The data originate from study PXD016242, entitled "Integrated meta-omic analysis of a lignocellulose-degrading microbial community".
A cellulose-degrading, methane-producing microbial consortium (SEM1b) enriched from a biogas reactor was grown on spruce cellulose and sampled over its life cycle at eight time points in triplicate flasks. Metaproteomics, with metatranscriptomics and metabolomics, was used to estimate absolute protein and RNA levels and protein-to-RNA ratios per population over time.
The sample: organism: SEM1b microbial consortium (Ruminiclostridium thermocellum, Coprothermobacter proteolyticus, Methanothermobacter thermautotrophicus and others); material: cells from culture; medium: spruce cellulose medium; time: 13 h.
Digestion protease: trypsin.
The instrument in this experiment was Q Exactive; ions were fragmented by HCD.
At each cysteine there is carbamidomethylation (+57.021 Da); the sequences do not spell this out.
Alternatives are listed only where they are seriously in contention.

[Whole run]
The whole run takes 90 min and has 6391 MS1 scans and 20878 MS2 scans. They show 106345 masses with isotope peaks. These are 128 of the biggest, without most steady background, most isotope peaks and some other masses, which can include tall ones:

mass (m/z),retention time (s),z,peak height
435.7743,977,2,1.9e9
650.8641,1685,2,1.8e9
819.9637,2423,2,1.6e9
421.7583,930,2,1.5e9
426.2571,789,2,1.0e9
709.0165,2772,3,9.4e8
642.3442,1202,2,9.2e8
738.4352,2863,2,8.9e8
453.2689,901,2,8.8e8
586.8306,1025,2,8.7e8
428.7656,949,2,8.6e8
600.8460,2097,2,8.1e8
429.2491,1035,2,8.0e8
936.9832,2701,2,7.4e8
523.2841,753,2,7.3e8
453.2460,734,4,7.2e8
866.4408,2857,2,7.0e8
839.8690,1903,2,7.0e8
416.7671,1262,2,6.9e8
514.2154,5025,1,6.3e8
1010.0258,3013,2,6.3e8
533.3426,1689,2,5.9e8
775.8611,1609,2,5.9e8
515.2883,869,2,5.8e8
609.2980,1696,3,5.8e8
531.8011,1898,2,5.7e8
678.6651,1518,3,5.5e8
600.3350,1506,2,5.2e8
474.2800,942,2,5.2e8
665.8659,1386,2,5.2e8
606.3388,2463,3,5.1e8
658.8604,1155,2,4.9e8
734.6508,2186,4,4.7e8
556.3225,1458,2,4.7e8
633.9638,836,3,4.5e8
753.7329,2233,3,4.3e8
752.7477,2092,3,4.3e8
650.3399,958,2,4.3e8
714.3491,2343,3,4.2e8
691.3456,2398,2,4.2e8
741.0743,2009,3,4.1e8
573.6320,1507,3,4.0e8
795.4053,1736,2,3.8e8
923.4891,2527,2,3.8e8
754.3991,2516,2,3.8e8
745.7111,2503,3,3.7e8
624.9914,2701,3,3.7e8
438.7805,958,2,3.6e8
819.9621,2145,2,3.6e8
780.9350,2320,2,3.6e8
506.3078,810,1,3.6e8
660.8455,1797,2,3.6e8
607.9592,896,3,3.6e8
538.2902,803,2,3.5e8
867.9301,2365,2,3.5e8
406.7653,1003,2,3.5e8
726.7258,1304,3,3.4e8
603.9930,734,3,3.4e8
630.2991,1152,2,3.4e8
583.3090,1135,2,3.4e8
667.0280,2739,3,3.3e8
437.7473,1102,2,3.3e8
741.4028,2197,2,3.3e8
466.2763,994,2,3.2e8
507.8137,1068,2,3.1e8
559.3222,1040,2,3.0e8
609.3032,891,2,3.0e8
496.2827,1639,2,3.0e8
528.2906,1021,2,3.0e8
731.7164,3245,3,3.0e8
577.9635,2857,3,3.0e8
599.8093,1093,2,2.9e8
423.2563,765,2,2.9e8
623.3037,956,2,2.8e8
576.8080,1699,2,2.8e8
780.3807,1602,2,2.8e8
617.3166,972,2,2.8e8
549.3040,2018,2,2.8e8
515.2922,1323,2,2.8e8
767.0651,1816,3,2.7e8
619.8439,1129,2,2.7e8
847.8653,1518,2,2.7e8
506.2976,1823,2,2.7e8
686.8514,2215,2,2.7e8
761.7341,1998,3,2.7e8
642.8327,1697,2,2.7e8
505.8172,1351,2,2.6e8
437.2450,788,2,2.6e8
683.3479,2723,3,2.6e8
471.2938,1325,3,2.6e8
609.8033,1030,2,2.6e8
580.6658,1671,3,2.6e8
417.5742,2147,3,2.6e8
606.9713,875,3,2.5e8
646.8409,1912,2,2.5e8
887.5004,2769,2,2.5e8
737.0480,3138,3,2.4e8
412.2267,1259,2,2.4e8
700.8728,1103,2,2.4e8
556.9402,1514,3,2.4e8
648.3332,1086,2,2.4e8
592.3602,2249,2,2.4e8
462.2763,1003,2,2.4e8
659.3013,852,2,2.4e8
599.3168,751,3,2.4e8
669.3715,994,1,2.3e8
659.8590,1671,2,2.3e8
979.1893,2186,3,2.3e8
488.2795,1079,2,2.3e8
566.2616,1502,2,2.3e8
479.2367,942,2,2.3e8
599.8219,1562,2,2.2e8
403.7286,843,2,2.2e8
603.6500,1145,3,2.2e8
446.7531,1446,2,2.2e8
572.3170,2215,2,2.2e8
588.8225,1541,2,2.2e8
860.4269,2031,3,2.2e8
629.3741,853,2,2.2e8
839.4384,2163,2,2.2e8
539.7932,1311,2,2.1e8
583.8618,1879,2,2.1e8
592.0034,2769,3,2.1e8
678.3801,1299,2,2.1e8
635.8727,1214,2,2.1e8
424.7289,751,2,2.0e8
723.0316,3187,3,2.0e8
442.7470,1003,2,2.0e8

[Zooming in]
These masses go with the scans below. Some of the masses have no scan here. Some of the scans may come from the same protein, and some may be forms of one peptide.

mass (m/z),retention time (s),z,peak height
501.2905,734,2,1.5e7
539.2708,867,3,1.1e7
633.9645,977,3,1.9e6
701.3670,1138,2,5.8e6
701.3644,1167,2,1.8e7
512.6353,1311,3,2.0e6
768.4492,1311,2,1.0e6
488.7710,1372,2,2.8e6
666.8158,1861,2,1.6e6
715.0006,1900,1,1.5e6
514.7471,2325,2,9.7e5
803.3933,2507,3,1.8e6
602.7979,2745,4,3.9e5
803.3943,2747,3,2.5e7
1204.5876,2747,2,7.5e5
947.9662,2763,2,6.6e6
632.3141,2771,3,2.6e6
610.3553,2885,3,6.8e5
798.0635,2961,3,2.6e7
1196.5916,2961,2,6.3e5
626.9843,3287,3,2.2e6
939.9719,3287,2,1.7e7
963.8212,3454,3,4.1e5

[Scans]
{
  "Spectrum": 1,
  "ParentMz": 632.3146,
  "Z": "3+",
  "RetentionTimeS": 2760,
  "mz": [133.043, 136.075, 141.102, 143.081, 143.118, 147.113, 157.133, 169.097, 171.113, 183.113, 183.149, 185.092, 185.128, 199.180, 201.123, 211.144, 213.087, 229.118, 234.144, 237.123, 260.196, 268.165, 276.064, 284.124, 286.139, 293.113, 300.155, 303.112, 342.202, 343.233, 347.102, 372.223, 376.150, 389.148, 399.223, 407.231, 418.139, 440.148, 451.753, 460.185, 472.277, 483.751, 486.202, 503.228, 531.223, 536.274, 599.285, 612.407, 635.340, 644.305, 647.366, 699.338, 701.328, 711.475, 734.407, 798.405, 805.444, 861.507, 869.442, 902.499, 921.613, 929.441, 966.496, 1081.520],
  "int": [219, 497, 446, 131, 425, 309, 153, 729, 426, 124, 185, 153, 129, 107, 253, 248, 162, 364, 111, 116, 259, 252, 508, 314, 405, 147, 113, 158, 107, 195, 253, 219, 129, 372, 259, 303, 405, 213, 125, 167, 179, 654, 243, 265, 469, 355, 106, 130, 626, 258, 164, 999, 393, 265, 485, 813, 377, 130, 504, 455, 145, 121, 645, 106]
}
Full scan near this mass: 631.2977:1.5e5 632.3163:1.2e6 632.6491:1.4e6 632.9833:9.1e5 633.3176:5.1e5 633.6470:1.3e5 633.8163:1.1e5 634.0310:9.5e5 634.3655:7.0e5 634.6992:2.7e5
Putative peptide: AACDLLGLDPAVYEM(+15.99)LK
Certainty: firm
Also possible: -
From: Glutamate dehydrogenase (COPRO5265_0158, B5Y6Y1, Coprothermobacter proteolyticus)
Assignments: 133.043 Imm-C(cam), 136.075 Imm-Y, 143.081 b2, 147.113 y1, 260.196 y2, 268.165 internal PAV, 284.124 internal DPA, 286.139 internal GLD, 303.112 b3, 342.202 internal DLL, 343.233 y3-64, 347.102 internal ACD, 389.148 internal CDL, 399.223 internal DLLG, 407.231 y3, 418.139 b4, 440.148 internal YEM(+15.99), 451.753 y8-64^2, 460.185 internal ACDL, 472.277 y4-64, 483.751 y8^2, 503.228 a5, 531.223 b5, 536.274 y4, 635.340 y5-64, 644.305 b6, 699.338 y5, 701.328 b7, 734.407 y6-64, 798.405 y6, 805.444 y7-64, 869.442 y7, 902.499 y8-64, 929.441 b9, 966.496 y8, 1081.520 y9

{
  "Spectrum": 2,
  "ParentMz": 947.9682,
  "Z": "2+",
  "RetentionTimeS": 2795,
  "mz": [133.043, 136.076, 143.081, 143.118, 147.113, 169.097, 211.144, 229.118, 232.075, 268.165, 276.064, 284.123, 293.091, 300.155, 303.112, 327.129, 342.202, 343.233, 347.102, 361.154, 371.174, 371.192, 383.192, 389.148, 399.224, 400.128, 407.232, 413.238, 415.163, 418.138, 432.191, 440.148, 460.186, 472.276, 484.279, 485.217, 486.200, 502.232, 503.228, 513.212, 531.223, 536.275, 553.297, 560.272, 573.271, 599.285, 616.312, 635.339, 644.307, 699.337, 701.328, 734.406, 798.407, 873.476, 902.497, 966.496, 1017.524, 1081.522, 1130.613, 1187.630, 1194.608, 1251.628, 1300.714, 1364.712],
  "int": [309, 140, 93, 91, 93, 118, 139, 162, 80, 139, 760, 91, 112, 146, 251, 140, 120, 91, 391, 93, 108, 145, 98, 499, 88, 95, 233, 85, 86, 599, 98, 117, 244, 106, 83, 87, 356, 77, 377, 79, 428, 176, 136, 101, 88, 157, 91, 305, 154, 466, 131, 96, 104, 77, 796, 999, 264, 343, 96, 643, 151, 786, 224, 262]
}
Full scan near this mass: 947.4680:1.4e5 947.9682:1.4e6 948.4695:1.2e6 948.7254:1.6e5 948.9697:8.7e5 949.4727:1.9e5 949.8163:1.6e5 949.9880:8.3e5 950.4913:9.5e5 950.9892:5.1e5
The same neutral mass as scan 1, in a different charge state. The peaks in common include scan 1's b7, y1, y3, y4, y5, y6, y8 and y9.
Putative peptide: AACDLLGLDPAVYEM(+15.99)LK
Certainty: firm
Also possible: -
From: Glutamate dehydrogenase (COPRO5265_0158, B5Y6Y1, Coprothermobacter proteolyticus)
Assignments: 133.043 Imm-C(cam), 136.076 Imm-Y, 143.081 b2, 147.113 y1, 268.165 internal PAV, 284.123 internal DPA, 303.112 b3, 342.202 internal DLL, 343.233 y3-64, 347.102 internal ACD, 383.192 internal GLDP, 389.148 internal CDL, 399.224 internal DLLG, 400.128 b4-18, 407.232 y3, 418.138 b4, 440.148 internal YEM(+15.99), 460.186 internal ACDL, 472.276 y4-64, 502.232 internal CDLL, 503.228 a5, 513.212 b5-18, 531.223 b5, 536.275 y4, 560.272 internal PAVYE, 616.312 a6, 635.339 y5-64, 644.307 b6, 699.337 y5, 701.328 b7, 734.406 y6-64, 798.407 y6, 902.497 y8-64, 966.496 y8, 1017.524 y9-64, 1081.522 y9, 1130.613 y10-64, 1187.630 y11-64, 1194.608 y10, 1251.628 y11, 1300.714 y12-64, 1364.712 y12

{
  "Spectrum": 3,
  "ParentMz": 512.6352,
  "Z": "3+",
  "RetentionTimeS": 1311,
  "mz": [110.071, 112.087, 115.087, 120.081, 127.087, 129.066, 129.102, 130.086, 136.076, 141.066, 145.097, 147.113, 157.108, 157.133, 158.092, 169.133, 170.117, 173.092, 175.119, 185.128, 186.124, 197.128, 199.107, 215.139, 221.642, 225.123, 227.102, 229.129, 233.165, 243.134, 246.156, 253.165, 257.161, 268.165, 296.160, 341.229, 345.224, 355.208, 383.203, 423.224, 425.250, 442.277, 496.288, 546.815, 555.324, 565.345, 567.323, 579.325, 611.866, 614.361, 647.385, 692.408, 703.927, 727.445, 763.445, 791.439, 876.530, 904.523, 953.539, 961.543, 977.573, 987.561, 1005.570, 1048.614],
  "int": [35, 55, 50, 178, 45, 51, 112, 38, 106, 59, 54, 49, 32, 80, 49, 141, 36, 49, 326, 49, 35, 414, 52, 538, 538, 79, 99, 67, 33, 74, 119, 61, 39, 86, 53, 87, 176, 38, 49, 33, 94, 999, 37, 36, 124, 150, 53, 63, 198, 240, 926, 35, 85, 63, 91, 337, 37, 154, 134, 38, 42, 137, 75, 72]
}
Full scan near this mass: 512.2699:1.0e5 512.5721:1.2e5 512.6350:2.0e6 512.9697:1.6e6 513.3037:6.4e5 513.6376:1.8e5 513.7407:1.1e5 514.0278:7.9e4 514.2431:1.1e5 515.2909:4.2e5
Putative peptide: ELALRPELTAPVAR
Certainty: firm
Also possible: -
From: Histidine--tRNA ligase (hisS, O26346, Methanothermobacter thermautotrophicus)
Assignments: 112.087 Imm-R-17, 145.097 internal TA-28, 157.108 y1-18, 157.133 internal LA-28, 158.092 y1-17, 169.133 internal PV-28, 173.092 internal TA, 175.119 y1, 185.128 internal LA, 197.128 internal PV, 199.107 internal PE-28, 215.139 a2, 221.642 y4^2, 225.123 b2-18, 227.102 internal PE, 229.129 y2-17, 243.134 b2, 246.156 y2, 257.161 y5^2, 268.165 internal APV, 296.160 b3-18, 341.229 internal ALR, 345.224 y3, 383.203 internal RPE, 425.250 y4-17, 442.277 y4, 496.288 y5-17, 546.815 y10-17^2, 555.324 y10^2, 565.345 b5-18, 611.866 y11^2, 614.361 y6, 647.385 y12^2, 703.927 y13^2, 727.445 y7, 791.439 b7-18, 904.523 b8-18, 953.539 y9, 1005.570 b9-18

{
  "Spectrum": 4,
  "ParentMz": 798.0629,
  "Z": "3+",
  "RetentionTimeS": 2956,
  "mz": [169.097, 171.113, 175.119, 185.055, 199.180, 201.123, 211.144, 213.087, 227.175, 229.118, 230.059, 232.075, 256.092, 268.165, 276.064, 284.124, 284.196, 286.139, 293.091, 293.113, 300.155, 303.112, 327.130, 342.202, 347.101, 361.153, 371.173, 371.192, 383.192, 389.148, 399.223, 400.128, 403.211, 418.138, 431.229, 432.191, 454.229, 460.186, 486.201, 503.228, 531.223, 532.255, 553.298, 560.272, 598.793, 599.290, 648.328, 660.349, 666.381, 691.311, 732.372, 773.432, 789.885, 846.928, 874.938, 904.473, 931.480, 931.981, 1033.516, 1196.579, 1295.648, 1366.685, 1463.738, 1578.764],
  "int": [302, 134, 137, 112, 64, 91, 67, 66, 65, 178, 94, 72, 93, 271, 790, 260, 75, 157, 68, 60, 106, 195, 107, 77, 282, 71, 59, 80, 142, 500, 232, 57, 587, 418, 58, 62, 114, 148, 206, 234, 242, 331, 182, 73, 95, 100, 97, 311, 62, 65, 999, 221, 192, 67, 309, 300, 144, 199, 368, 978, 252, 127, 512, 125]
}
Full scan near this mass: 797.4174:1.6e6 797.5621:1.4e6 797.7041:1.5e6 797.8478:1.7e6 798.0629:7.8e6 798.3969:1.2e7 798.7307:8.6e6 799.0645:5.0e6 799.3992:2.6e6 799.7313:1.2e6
Against scan 1, this peptide measures about 497.24 Da heavier. Shared peaks include that scan's b3, b4 and b5. Moved by the same mass: that scan's y3 to 904.473 (y7 here), y4 to 1033.516 (y8 here), y6 to 1295.648 (y10 here), y7 to 1366.685 (y11 here), y8 to 1463.738 (y12 here).
Putative peptide: AACDLLGLDPAVYEMLKEPMR
Certainty: firm
Also possible: -
From: Glutamate dehydrogenase (COPRO5265_0158, B5Y6Y1, Coprothermobacter proteolyticus)
Assignments: 169.097 internal PA, 171.113 internal LG, 175.119 y1, 199.180 internal LL-28, 201.123 internal DL-28, 213.087 internal DP, 227.175 internal LL, 229.118 internal DL, 232.075 internal AC, 268.165 internal PAV, 276.064 internal CD, 284.124 internal DPA, 284.196 internal LLG, 286.139 internal GLD, 293.113 internal YE, 303.112 b3, 342.202 internal DLL, 347.101 internal ACD, 383.192 internal GLDP, 389.148 internal CDL, 399.223 internal DLLG, 400.128 b4-18, 403.211 y3, 418.138 b4, 431.229 internal PAVY, 460.186 internal ACDL, 503.228 a5, 531.223 b5, 532.255 y4, 560.272 internal PAVYE, 598.793 y9^2, 599.290 y9^2 M+1, 648.328 y10^2, 660.349 y5, 691.311 internal PAVYEM, 732.372 y12^2, 773.432 y6, 789.885 y13^2, 874.938 y15^2, 904.473 y7, 931.480 y16^2, 931.981 y16^2 M+1, 1033.516 y8, 1295.648 y10, 1366.685 y11, 1463.738 y12, 1578.764 y13

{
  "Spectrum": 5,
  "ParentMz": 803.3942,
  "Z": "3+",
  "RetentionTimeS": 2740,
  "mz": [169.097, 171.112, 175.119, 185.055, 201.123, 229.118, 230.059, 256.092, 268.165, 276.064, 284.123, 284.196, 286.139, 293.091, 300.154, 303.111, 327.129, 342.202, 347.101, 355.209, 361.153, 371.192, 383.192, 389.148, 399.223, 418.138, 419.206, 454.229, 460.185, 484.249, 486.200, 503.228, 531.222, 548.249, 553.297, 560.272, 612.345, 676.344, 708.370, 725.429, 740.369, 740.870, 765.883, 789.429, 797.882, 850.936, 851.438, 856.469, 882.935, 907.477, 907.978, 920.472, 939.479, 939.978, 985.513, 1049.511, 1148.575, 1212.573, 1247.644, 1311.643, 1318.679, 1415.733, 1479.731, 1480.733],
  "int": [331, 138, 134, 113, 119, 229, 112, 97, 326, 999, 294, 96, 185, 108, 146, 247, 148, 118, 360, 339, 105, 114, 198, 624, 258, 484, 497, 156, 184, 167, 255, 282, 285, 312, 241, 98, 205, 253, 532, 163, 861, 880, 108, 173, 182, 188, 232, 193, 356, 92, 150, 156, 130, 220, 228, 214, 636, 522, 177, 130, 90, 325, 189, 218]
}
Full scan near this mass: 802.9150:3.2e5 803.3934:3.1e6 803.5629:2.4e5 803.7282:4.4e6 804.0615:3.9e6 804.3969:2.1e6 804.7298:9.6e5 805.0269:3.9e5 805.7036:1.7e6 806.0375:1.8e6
Relative to scan 4, this peptide measures about 15.99 Da heavier. The peaks in common include that scan's b3, b4, b5 and y1. Shifted by that mass: that scan's y3 to 419.206, y4 to 548.249, y5 to 676.344, y6 to 789.429, y7 to 920.472.
Putative peptide: AACDLLGLDPAVYEMLKEPM(+15.99)R
Certainty: firm
Also possible: -
From: Glutamate dehydrogenase (COPRO5265_0158, B5Y6Y1, Coprothermobacter proteolyticus)
Assignments: 175.119 y1, 268.165 internal PAV, 284.123 internal DPA, 284.196 internal LLG, 286.139 internal GLD, 303.111 b3, 342.202 internal DLL, 347.101 internal ACD, 355.209 y3-64, 383.192 internal GLDP, 389.148 internal CDL, 399.223 internal DLLG, 418.138 b4, 419.206 y3, 460.185 internal ACDL, 484.249 y4-64, 503.228 a5, 531.222 b5, 548.249 y4, 560.272 internal PAVYE, 612.345 y5-64, 676.344 y5, 708.370 y12-64^2, 725.429 y6-64, 740.369 y12^2, 740.870 y12^2 M+1, 765.883 y13-64^2, 789.429 y6, 797.882 y13^2, 850.936 y15-64^2, 851.438 y15-64^2 M+1, 856.469 y7-64, 882.935 y15^2, 907.477 y16-64^2, 907.978 y16-64^2 M+1, 920.472 y7, 939.479 y16^2, 939.978 y16^2 M+1, 985.513 y8-64, 1049.511 y8, 1148.575 y9-64, 1212.573 y9, 1247.644 y10-64, 1311.643 y10, 1318.679 y11-64, 1415.733 y12-64, 1479.731 y12, 1480.733 y12 M+1

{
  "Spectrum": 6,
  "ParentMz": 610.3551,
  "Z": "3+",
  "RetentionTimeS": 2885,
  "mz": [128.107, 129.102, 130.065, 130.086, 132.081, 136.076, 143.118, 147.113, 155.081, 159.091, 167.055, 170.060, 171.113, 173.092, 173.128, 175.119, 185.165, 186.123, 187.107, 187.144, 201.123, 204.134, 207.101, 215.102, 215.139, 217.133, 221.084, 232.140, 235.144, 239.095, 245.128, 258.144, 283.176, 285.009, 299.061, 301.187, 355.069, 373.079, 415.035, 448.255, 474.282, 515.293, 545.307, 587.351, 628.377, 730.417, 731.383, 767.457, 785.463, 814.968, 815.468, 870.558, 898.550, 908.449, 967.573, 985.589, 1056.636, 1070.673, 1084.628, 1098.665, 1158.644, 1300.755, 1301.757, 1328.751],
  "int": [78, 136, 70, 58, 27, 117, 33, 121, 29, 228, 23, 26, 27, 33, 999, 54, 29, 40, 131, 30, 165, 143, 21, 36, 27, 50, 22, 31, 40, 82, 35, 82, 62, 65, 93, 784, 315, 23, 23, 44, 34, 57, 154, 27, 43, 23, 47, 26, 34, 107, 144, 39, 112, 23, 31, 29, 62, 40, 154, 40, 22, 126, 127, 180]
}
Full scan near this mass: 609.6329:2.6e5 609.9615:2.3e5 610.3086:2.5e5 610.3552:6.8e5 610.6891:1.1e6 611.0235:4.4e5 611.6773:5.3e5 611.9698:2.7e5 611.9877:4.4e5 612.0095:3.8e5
Putative peptide: SIGLFRPITIWPFPGK
Certainty: firm
Also possible: -
From: Ketoisovalerate oxidoreductase subunit VorB (VOR) (2-oxoisovalerate oxidoreductase beta chain) (2-oxoisovalerate ferredoxinreductase subunit beta) (COPRO5265_0785, B5Y8N5, Coprothermobacter proteolyticus)
Assignments: 129.102 y1-18, 130.086 y1-17, 143.118 internal IG-28, 147.113 y1, 155.081 internal PG, 159.091 Imm-W, 171.113 internal IG, 173.128 a2, 186.123 y2-18, 187.107 y2-17, 187.144 internal IT-28, 201.123 b2, 204.134 y2, 215.139 internal IT, 217.133 internal PF-28, 245.128 internal PF, 258.144 b3, 283.176 y3-18, 301.187 y3, 448.255 y4, 474.282 internal GLFR, 545.307 y5, 731.383 y6, 814.968 y14^2, 815.468 y14^2 M+1, 967.573 b9-18, 985.589 b9, 1070.673 a10, 1098.665 b10

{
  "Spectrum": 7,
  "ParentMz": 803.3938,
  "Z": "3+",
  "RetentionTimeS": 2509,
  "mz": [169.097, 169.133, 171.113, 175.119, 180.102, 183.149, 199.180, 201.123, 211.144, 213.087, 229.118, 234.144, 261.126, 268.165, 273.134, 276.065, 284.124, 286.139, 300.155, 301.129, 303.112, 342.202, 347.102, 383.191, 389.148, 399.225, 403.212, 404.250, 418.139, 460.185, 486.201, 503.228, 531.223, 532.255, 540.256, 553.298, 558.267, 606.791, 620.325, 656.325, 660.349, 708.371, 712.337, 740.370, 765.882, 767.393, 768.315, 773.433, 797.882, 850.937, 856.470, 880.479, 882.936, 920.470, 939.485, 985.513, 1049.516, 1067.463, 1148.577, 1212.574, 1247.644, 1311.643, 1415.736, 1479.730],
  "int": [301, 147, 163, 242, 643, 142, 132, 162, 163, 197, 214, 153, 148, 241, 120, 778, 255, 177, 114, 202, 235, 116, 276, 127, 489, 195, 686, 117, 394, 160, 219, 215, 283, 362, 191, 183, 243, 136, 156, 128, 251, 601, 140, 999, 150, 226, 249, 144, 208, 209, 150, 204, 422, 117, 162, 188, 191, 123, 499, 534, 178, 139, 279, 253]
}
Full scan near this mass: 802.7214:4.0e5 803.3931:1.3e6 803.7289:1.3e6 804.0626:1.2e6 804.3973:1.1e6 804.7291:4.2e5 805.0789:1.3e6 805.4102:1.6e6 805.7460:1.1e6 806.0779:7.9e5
Same precursor as scan 5, but 4 min earlier. A modification may sit on another residue here, which would move the fragments between the two sites. The peaks in common include that scan's y8, y9, y10, y12, y12^2, y13^2, y15^2 and y16^2.
Putative peptide: AACDLLGLDPAVYEM(+15.99)LKEPMR
Certainty: firm
Also possible: -
From: Glutamate dehydrogenase (COPRO5265_0158, B5Y6Y1, Coprothermobacter proteolyticus)
Assignments: 175.119 y1, 268.165 internal PAV, 284.124 internal DPA, 286.139 internal GLD, 303.112 b3, 342.202 internal DLL, 347.102 internal ACD, 383.191 internal GLDP, 389.148 internal CDL, 399.225 internal DLLG, 403.212 y3, 418.139 b4, 460.185 internal ACDL, 503.228 a5, 531.223 b5, 532.255 y4, 606.791 y9^2, 656.325 y10^2, 660.349 y5, 708.371 y12-64^2, 740.370 y12^2, 765.882 y13-64^2, 773.433 y6, 797.882 y13^2, 850.937 y15-64^2, 856.470 y7-64, 882.936 y15^2, 920.470 y7, 939.485 y16^2, 985.513 y8-64, 1049.516 y8, 1148.577 y9-64, 1212.574 y9, 1247.644 y10-64, 1311.643 y10, 1415.736 y12-64, 1479.730 y12

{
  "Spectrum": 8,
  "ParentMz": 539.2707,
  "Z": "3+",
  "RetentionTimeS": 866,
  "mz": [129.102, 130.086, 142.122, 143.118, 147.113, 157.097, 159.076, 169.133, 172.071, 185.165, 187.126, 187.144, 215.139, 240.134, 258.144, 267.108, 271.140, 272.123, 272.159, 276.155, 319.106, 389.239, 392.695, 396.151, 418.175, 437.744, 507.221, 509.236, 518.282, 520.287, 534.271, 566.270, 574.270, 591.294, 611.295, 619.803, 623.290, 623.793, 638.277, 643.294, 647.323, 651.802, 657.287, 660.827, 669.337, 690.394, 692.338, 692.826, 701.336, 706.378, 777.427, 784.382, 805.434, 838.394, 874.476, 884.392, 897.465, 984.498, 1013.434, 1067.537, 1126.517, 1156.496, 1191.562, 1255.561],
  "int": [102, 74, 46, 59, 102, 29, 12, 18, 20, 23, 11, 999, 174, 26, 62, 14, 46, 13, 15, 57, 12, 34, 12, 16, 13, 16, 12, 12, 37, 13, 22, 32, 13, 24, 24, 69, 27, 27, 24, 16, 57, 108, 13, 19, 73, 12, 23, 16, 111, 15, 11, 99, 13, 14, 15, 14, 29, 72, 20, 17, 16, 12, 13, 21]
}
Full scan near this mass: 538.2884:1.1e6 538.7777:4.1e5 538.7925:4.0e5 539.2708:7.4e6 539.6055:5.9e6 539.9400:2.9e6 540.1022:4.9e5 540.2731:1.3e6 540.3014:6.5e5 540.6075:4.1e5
Putative peptide: no peptide assigned

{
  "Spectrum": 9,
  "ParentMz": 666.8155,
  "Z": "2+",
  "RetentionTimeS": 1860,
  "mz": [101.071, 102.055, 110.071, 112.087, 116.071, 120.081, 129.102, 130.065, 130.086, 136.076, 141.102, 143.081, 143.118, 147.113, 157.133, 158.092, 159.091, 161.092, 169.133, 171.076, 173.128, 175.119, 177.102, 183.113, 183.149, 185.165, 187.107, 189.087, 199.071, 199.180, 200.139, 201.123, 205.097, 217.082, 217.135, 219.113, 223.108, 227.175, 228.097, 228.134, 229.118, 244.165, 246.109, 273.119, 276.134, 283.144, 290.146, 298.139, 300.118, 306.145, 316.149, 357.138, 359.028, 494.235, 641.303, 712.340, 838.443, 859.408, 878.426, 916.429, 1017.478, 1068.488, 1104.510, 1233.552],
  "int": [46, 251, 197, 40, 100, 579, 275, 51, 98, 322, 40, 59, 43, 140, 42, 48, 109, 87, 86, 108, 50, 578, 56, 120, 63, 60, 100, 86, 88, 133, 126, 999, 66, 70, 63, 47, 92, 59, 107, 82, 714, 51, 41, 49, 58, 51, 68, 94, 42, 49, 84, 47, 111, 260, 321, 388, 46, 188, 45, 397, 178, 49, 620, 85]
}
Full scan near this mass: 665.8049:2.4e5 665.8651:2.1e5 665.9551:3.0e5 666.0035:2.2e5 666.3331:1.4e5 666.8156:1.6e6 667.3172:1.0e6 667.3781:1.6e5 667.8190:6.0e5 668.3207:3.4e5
Putative peptide: VESTGFAFGFDR
Certainty: firm
Also possible: -
From: Histidine--tRNA ligase (hisS, O26346, Methanothermobacter thermautotrophicus)
Assignments: 102.055 Imm-E, 112.087 Imm-R-17, 120.081 Imm-F, 158.092 y1-17, 161.092 internal ST-28, 171.076 internal ST-18, 175.119 y1, 177.102 internal GF-28, 189.087 internal ST, 199.071 internal ES-18, 201.123 a2, 205.097 internal GF, 217.082 internal ES, 219.113 internal FA, 228.097 internal STG-18, 229.118 b2, 246.109 internal STG, 273.119 y2-17, 276.134 internal GFA, 290.146 y2, 298.139 b3-18, 306.145 internal TGF, 316.149 b3, 494.235 y4, 641.303 y5, 712.340 y6, 859.408 y7, 916.429 y8, 1017.478 y9, 1104.510 y10, 1233.552 y11

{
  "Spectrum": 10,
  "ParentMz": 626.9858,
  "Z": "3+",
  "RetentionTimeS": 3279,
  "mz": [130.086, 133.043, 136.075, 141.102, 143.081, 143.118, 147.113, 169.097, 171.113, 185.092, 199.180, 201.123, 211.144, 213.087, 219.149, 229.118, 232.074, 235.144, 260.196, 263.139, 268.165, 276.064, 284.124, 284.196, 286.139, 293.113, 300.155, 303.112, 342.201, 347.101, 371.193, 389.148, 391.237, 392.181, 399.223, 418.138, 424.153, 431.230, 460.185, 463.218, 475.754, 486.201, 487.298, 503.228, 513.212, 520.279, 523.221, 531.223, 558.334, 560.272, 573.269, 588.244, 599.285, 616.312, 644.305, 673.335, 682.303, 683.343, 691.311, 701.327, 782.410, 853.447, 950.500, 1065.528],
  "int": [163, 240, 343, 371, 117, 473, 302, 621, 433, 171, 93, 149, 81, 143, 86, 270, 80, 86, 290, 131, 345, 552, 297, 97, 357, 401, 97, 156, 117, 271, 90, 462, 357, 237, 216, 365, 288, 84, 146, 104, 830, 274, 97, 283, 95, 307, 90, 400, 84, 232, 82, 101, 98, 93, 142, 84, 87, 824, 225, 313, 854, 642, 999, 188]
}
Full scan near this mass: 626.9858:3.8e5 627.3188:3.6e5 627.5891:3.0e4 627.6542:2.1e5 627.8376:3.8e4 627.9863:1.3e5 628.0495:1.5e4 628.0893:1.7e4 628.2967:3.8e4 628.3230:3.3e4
Compared with scan 2, the neutral mass is about 15.99 Da lighter. Recurring here: that scan's b2, b3, b4, b5, b6, b7 and y1. Moved by the same mass: scan 2's y3 to 391.237, y4 to 520.279, y5 to 683.343, y6 to 782.410, y8 to 950.500.
Putative peptide: AACDLLGLDPAVYEMLK
Certainty: firm
Also possible: -
From: Glutamate dehydrogenase (COPRO5265_0158, B5Y6Y1, Coprothermobacter proteolyticus)
Assignments: 130.086 y1-17, 133.043 Imm-C(cam), 136.075 Imm-Y, 141.102 internal PA-28, 143.081 b2, 143.118 internal LG-28, 147.113 y1, 169.097 internal PA, 171.113 internal LG, 185.092 internal DP-28, 201.123 internal DL-28, 213.087 internal DP, 229.118 internal DL, 232.074 internal AC, 235.144 internal VY-28, 260.196 y2, 263.139 internal VY, 268.165 internal PAV, 276.064 internal CD, 284.124 internal DPA, 284.196 internal LLG, 286.139 internal GLD, 293.113 internal YE, 303.112 b3, 342.201 internal DLL, 347.101 internal ACD, 389.148 internal CDL, 391.237 y3, 392.181 internal VYE, 399.223 internal DLLG, 418.138 b4, 424.153 internal YEM, 431.230 internal PAVY, 460.185 internal ACDL, 463.218 internal AVYE, 475.754 y8^2, 503.228 a5, 513.212 b5-18, 520.279 y4, 523.221 internal VYEM, 531.223 b5, 560.272 internal PAVYE, 616.312 a6, 644.305 b6, 673.335 a7, 683.343 y5, 691.311 internal PAVYEM, 701.327 b7, 782.410 y6, 853.447 y7, 950.500 y8, 1065.528 y9

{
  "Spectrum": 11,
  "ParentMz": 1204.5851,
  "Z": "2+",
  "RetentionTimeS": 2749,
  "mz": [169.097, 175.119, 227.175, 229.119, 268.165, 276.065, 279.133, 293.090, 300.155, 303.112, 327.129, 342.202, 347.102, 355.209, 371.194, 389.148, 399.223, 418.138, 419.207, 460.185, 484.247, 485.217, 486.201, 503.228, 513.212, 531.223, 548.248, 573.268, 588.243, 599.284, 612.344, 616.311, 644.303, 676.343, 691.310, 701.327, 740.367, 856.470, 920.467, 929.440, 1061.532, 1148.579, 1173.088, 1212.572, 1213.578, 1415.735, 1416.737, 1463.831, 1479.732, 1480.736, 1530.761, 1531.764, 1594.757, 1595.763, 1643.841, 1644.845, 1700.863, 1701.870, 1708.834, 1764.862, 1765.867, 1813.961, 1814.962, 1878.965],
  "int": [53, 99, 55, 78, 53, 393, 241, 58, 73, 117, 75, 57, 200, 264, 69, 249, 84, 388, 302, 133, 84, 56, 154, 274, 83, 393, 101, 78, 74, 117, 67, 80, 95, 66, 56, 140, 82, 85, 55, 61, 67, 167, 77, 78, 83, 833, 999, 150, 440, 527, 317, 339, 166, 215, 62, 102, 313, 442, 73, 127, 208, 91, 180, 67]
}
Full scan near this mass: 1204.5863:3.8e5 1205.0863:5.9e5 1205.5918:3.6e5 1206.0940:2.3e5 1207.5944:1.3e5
The same neutral mass as scan 7, at another charge, but 4 min later. A modification may sit on another residue here, which would move the fragments between the two sites. Shared peaks include scan 7's b3, b4, b5, y1, y7, y9, y12 and y12^2.
Putative peptide: AACDLLGLDPAVYEMLKEPM(+15.99)R
Certainty: firm
Also possible: -
From: Glutamate dehydrogenase (COPRO5265_0158, B5Y6Y1, Coprothermobacter proteolyticus)
Assignments: 175.119 y1, 268.165 internal PAV, 303.112 b3, 342.202 internal DLL, 347.102 internal ACD, 355.209 y3-64, 389.148 internal CDL, 399.223 internal DLLG, 418.138 b4, 419.207 y3, 460.185 internal ACDL, 484.247 y4-64, 503.228 a5, 513.212 b5-18, 531.223 b5, 548.248 y4, 612.344 y5-64, 616.311 a6, 644.303 b6, 676.343 y5, 691.310 internal PAVYEM, 701.327 b7, 740.367 y12^2, 856.470 y7-64, 920.467 y7, 929.440 b9, 1148.579 y9-64, 1212.572 y9, 1213.578 y9 M+1, 1415.735 y12-64, 1416.737 y12-64 M+1, 1479.732 y12, 1480.736 y12 M+1, 1530.761 y13-64, 1531.764 y13-64 M+1, 1594.757 y13, 1595.763 y13 M+1, 1643.841 y14-64, 1644.845 y14-64 M+1, 1700.863 y15-64, 1701.870 y15-64 M+1, 1764.862 y15, 1765.867 y15 M+1

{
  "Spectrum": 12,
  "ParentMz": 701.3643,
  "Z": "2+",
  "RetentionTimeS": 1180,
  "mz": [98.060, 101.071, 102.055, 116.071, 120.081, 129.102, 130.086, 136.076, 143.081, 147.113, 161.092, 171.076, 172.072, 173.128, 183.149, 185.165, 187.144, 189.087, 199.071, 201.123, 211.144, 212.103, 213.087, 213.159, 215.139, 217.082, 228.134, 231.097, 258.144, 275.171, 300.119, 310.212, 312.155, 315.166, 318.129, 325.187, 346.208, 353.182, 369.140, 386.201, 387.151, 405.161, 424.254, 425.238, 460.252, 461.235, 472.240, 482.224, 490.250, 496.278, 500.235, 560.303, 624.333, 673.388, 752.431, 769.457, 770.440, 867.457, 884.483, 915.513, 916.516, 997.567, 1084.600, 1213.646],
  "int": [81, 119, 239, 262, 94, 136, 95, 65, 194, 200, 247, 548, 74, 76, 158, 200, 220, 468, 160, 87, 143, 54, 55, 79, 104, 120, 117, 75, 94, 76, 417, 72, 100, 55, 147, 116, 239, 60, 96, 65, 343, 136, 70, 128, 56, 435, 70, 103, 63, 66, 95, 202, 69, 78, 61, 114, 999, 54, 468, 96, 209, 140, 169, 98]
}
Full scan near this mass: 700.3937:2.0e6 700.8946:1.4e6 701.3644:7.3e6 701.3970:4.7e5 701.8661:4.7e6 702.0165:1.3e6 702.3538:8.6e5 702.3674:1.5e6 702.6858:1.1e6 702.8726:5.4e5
Putative peptide: STESLNPLVN(+0.98)AQK
Certainty: firm
Also possible: -
From: Glutamate dehydrogenase (COPRO5265_0158, B5Y6Y1, Coprothermobacter proteolyticus)
Assignments: 101.071 Imm-Q, 102.055 Imm-E, 129.102 y1-18, 130.086 y1-17, 147.113 y1, 161.092 a2, 171.076 b2-18, 173.128 internal SL-28, 183.149 internal PL-28, 185.165 internal LV-28, 189.087 b2, 199.071 internal ES-18, 201.123 internal SL, 211.144 internal PL, 212.103 internal NP, 213.087 internal TE-18, 213.159 internal LV, 217.082 internal ES, 228.134 internal LN, 231.097 internal TE, 258.144 y2-17, 275.171 y2, 300.119 b3-18, 310.212 internal PLV, 315.166 internal SLN, 318.129 b3, 325.187 internal LNP, 346.208 y3, 387.151 b4-18, 405.161 b4, 424.254 internal NPLV, 425.238 internal PLVN(+0.98), 461.235 y4, 496.278 internal PLVN(+0.98)A, 500.235 b5-18, 560.303 y5, 624.333 internal PLVN(+0.98)AQ, 673.388 y6, 770.440 y7, 867.457 y8-17, 884.483 y8, 997.567 y9, 1084.600 y10, 1213.646 y11

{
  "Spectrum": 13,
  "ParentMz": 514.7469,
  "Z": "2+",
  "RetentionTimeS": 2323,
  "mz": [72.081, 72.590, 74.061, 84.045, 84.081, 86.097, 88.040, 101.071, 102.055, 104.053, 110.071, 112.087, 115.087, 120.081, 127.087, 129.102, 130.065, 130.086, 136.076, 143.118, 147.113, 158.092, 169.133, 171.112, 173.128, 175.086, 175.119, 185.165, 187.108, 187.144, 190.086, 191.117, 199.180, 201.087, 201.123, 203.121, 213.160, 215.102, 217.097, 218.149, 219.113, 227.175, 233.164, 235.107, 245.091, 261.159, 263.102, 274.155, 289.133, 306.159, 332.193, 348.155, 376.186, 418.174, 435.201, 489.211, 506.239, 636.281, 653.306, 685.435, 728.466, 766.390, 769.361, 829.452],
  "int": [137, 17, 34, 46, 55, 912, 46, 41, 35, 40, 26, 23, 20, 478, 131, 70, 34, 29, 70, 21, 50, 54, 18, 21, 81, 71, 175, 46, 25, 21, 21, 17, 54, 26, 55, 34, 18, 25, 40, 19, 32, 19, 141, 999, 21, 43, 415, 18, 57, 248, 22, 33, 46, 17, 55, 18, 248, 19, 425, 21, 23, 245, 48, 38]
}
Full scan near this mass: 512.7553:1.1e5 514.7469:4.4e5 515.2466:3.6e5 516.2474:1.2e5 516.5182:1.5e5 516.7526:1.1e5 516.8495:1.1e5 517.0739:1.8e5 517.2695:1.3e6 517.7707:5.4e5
Putative peptide: DFLFAEMR
Certainty: firm
Also possible: -
From: Histidine--tRNA ligase (hisS, O26346, Methanothermobacter thermautotrophicus)
Assignments: 84.045 Imm-E-18, 86.097 Imm-L/I, 88.040 a1, 102.055 Imm-E, 104.053 Imm-M, 112.087 Imm-R-17, 120.081 Imm-F, 158.092 y1-17, 175.119 y1, 191.117 internal FA-28, 201.087 internal AE, 219.113 internal FA, 233.164 internal FL-28, 235.107 a2, 245.091 b2-18, 261.159 internal FL, 263.102 b2, 289.133 y2-17, 306.159 y2, 348.155 internal FAE, 376.186 b3, 418.174 y3-17, 435.201 y3, 489.211 y4-17, 506.239 y4, 636.281 y5-17, 653.306 y5, 766.390 y6

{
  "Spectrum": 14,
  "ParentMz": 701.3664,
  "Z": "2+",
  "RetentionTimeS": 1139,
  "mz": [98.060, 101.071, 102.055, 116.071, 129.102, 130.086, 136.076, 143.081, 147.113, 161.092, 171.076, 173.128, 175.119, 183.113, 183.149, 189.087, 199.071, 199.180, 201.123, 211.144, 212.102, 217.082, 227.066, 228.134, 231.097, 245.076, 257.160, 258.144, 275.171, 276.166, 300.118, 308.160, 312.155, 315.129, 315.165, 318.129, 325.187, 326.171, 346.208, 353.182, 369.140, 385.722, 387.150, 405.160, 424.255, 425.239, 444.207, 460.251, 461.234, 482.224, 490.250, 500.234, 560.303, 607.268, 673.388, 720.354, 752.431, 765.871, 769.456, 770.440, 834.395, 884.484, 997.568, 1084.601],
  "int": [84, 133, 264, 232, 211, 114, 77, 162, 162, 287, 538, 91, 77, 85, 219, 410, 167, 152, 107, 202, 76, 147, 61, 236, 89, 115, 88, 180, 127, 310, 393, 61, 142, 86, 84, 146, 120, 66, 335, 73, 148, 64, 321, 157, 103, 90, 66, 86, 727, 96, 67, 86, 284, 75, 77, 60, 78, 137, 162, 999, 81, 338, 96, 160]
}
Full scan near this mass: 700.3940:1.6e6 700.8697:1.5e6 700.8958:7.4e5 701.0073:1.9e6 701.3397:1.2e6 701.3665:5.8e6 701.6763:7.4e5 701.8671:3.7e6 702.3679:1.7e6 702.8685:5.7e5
Same precursor as scan 12. Recurring here: that scan's y3, y4, y5, y6, y7, y8, y9 and y10.
Putative peptide: STESLNPLVN(+0.98)AQK
Certainty: firm
Also possible: -
From: Glutamate dehydrogenase (COPRO5265_0158, B5Y6Y1, Coprothermobacter proteolyticus)
Assignments: 101.071 Imm-Q, 102.055 Imm-E, 129.102 y1-18, 130.086 y1-17, 147.113 y1, 161.092 a2, 171.076 b2-18, 173.128 internal SL-28, 183.113 internal SL-18, 183.149 internal PL-28, 189.087 b2, 199.071 internal ES-18, 201.123 internal SL, 211.144 internal PL, 212.102 internal NP, 217.082 internal ES, 228.134 internal LN, 231.097 internal TE, 257.160 y2-18, 258.144 y2-17, 275.171 y2, 300.118 b3-18, 315.129 internal N(+0.98)AQ, 315.165 internal SLN, 318.129 b3, 325.187 internal LNP, 346.208 y3, 385.722 y7^2, 387.150 b4-18, 405.160 b4, 424.255 internal NPLV, 425.239 internal PLVN(+0.98), 444.207 y4-17, 461.234 y4, 500.234 b5-18, 560.303 y5, 673.388 y6, 770.440 y7, 884.484 y8, 997.568 y9, 1084.601 y10

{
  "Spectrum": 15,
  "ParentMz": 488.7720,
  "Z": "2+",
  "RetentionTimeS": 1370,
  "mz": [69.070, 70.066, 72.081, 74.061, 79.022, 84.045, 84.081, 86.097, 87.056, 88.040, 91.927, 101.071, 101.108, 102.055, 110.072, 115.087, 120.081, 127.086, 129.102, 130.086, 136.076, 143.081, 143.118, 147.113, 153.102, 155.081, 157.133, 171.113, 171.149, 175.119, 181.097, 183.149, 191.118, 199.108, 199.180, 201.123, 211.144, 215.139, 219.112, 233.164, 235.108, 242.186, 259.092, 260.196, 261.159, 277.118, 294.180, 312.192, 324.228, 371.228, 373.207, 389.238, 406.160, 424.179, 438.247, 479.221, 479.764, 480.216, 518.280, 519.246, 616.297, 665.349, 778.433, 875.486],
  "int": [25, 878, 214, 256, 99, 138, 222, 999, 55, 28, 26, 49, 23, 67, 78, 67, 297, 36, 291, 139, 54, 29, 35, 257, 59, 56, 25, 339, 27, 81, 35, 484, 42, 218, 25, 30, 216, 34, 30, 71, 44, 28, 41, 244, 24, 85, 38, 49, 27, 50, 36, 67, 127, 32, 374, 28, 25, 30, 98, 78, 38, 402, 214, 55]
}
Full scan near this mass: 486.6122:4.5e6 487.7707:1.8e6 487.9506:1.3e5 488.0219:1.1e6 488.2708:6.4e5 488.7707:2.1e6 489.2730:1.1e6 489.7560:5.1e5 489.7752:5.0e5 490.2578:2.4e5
Putative peptide: TPIFEELK
Certainty: firm
Also possible: -
From: Histidine--tRNA ligase (hisS, O26346, Methanothermobacter thermautotrophicus)
Assignments: 70.066 Imm-P, 74.061 a1, 84.045 Imm-E-18, 84.081 Imm-K-17, 86.097 Imm-L/I, 101.108 Imm-K, 102.055 Imm-E, 120.081 Imm-F, 129.102 y1-18, 130.086 y1-17, 147.113 y1, 171.113 a2, 181.097 b2-18, 183.149 internal PI-28, 199.108 b2, 211.144 internal PI, 233.164 internal IF-28, 242.186 y2-18, 259.092 internal EE, 260.196 y2, 261.159 internal IF, 277.118 internal FE, 294.180 b3-18, 312.192 b3, 371.228 y3-18, 389.238 y3, 406.160 internal FEE, 438.247 y7^2, 479.764 prec-18^2, 518.280 y4, 519.246 internal IFEE, 616.297 internal PIFEE, 665.349 y5, 778.433 y6, 875.486 y7

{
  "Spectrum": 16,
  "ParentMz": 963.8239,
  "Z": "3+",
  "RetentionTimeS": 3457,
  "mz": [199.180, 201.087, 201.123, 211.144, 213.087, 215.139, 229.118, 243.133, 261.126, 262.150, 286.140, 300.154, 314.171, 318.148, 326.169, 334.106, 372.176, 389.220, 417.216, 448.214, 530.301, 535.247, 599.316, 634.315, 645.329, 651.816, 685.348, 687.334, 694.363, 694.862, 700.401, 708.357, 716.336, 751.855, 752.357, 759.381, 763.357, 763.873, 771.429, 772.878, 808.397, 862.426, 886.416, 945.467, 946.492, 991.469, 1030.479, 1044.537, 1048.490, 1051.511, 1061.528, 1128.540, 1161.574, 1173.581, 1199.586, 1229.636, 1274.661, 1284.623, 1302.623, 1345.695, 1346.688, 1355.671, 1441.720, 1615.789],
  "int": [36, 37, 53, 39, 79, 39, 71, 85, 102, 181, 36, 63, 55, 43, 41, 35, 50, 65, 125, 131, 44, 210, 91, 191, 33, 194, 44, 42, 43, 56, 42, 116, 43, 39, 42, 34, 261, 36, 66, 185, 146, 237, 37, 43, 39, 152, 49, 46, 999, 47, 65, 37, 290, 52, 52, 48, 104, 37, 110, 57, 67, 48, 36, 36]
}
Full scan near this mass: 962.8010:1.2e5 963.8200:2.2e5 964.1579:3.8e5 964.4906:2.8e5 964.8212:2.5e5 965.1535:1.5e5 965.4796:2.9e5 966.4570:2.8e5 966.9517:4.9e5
Putative peptide: IM(+15.99)GVIDKGDVEELEALLGEVEVSGESR
Certainty: good
Also possible: -
From: Histidine--tRNA ligase (hisS, O26346, Methanothermobacter thermautotrophicus)
Assignments: 201.087 internal EA, 201.123 internal ID-28, 215.139 internal EL-28, 229.118 internal ID, 243.133 internal EL, 261.126 b2, 262.150 y2, 286.140 internal GEV, 300.154 internal LGE, 314.171 internal LEA, 318.148 b3, 372.176 internal EEL, 389.220 a4, 417.216 b4, 448.214 y4, 530.301 b5, 535.247 y5, 634.315 y6, 645.329 b6, 651.816 b12^2, 708.357 b13^2, 763.357 y7, 763.873 b14-18^2, 772.878 b14^2, 808.397 b15^2, 862.426 y8, 945.467 b9, 991.469 y9, 1030.479 y10-18, 1044.537 b10, 1048.490 y10, 1161.574 y11, 1173.581 b11, 1274.661 y12, 1284.623 b12-18, 1302.623 b12, 1345.695 y13, 1346.688 y13 M+1, 1615.789 b15

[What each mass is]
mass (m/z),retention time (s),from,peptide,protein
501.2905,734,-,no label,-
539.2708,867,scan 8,no label,-
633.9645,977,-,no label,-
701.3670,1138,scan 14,STESLNPLVN(+0.98)AQK,Glutamate dehydrogenase (B5Y6Y1)
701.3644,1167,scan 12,STESLNPLVN(+0.98)AQK,Glutamate dehydrogenase (B5Y6Y1)
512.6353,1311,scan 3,ELALRPELTAPVAR,hisS
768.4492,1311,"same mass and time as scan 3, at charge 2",ELALRPELTAPVAR,hisS
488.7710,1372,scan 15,TPIFEELK,hisS
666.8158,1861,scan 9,VESTGFAFGFDR,hisS
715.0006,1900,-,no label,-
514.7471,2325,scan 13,DFLFAEMR,hisS
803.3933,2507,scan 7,AACDLLGLDPAVYEM(+15.99)LKEPMR,Glutamate dehydrogenase (B5Y6Y1)
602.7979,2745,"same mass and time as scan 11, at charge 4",AACDLLGLDPAVYEMLKEPM(+15.99)R,Glutamate dehydrogenase (B5Y6Y1)
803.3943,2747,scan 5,AACDLLGLDPAVYEMLKEPM(+15.99)R,Glutamate dehydrogenase (B5Y6Y1)
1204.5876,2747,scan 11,AACDLLGLDPAVYEMLKEPM(+15.99)R,Glutamate dehydrogenase (B5Y6Y1)
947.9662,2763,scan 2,AACDLLGLDPAVYEM(+15.99)LK,Glutamate dehydrogenase (B5Y6Y1)
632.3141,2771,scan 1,AACDLLGLDPAVYEM(+15.99)LK,Glutamate dehydrogenase (B5Y6Y1)
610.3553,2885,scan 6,SIGLFRPITIWPFPGK,Ketoisovalerate oxidoreductase subunit VorB (VOR) (2-oxoisovalerate oxidoreductase beta chain) (2-oxoisovalerate ferredoxinreductase subunit beta) (B5Y8N5)
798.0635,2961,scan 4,AACDLLGLDPAVYEMLKEPMR,Glutamate dehydrogenase (B5Y6Y1)
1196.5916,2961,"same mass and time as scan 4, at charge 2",AACDLLGLDPAVYEMLKEPMR,Glutamate dehydrogenase (B5Y6Y1)
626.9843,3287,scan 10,AACDLLGLDPAVYEMLK,Glutamate dehydrogenase (B5Y6Y1)
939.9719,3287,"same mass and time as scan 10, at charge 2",AACDLLGLDPAVYEMLK,Glutamate dehydrogenase (B5Y6Y1)
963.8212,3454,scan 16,IM(+15.99)GVIDKGDVEELEALLGEVEVSGESR,hisS

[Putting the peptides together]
- Scans 1, 2, 4, 5, 7, 10, 11, 12 and 14: 3 peptides of Glutamate dehydrogenase (COPRO5265_0158, B5Y6Y1, Coprothermobacter proteolyticus). These scans cover residues 2-14 and 18-38 of its 416 residues.
- Scans 3, 9, 13, 15 and 16: 5 peptides of Histidine--tRNA ligase (hisS, O26346, Methanothermobacter thermautotrophicus). These scans cover residues 11-18, 41-48, 72-85, 182-208 and 307-318 of its 425 residues.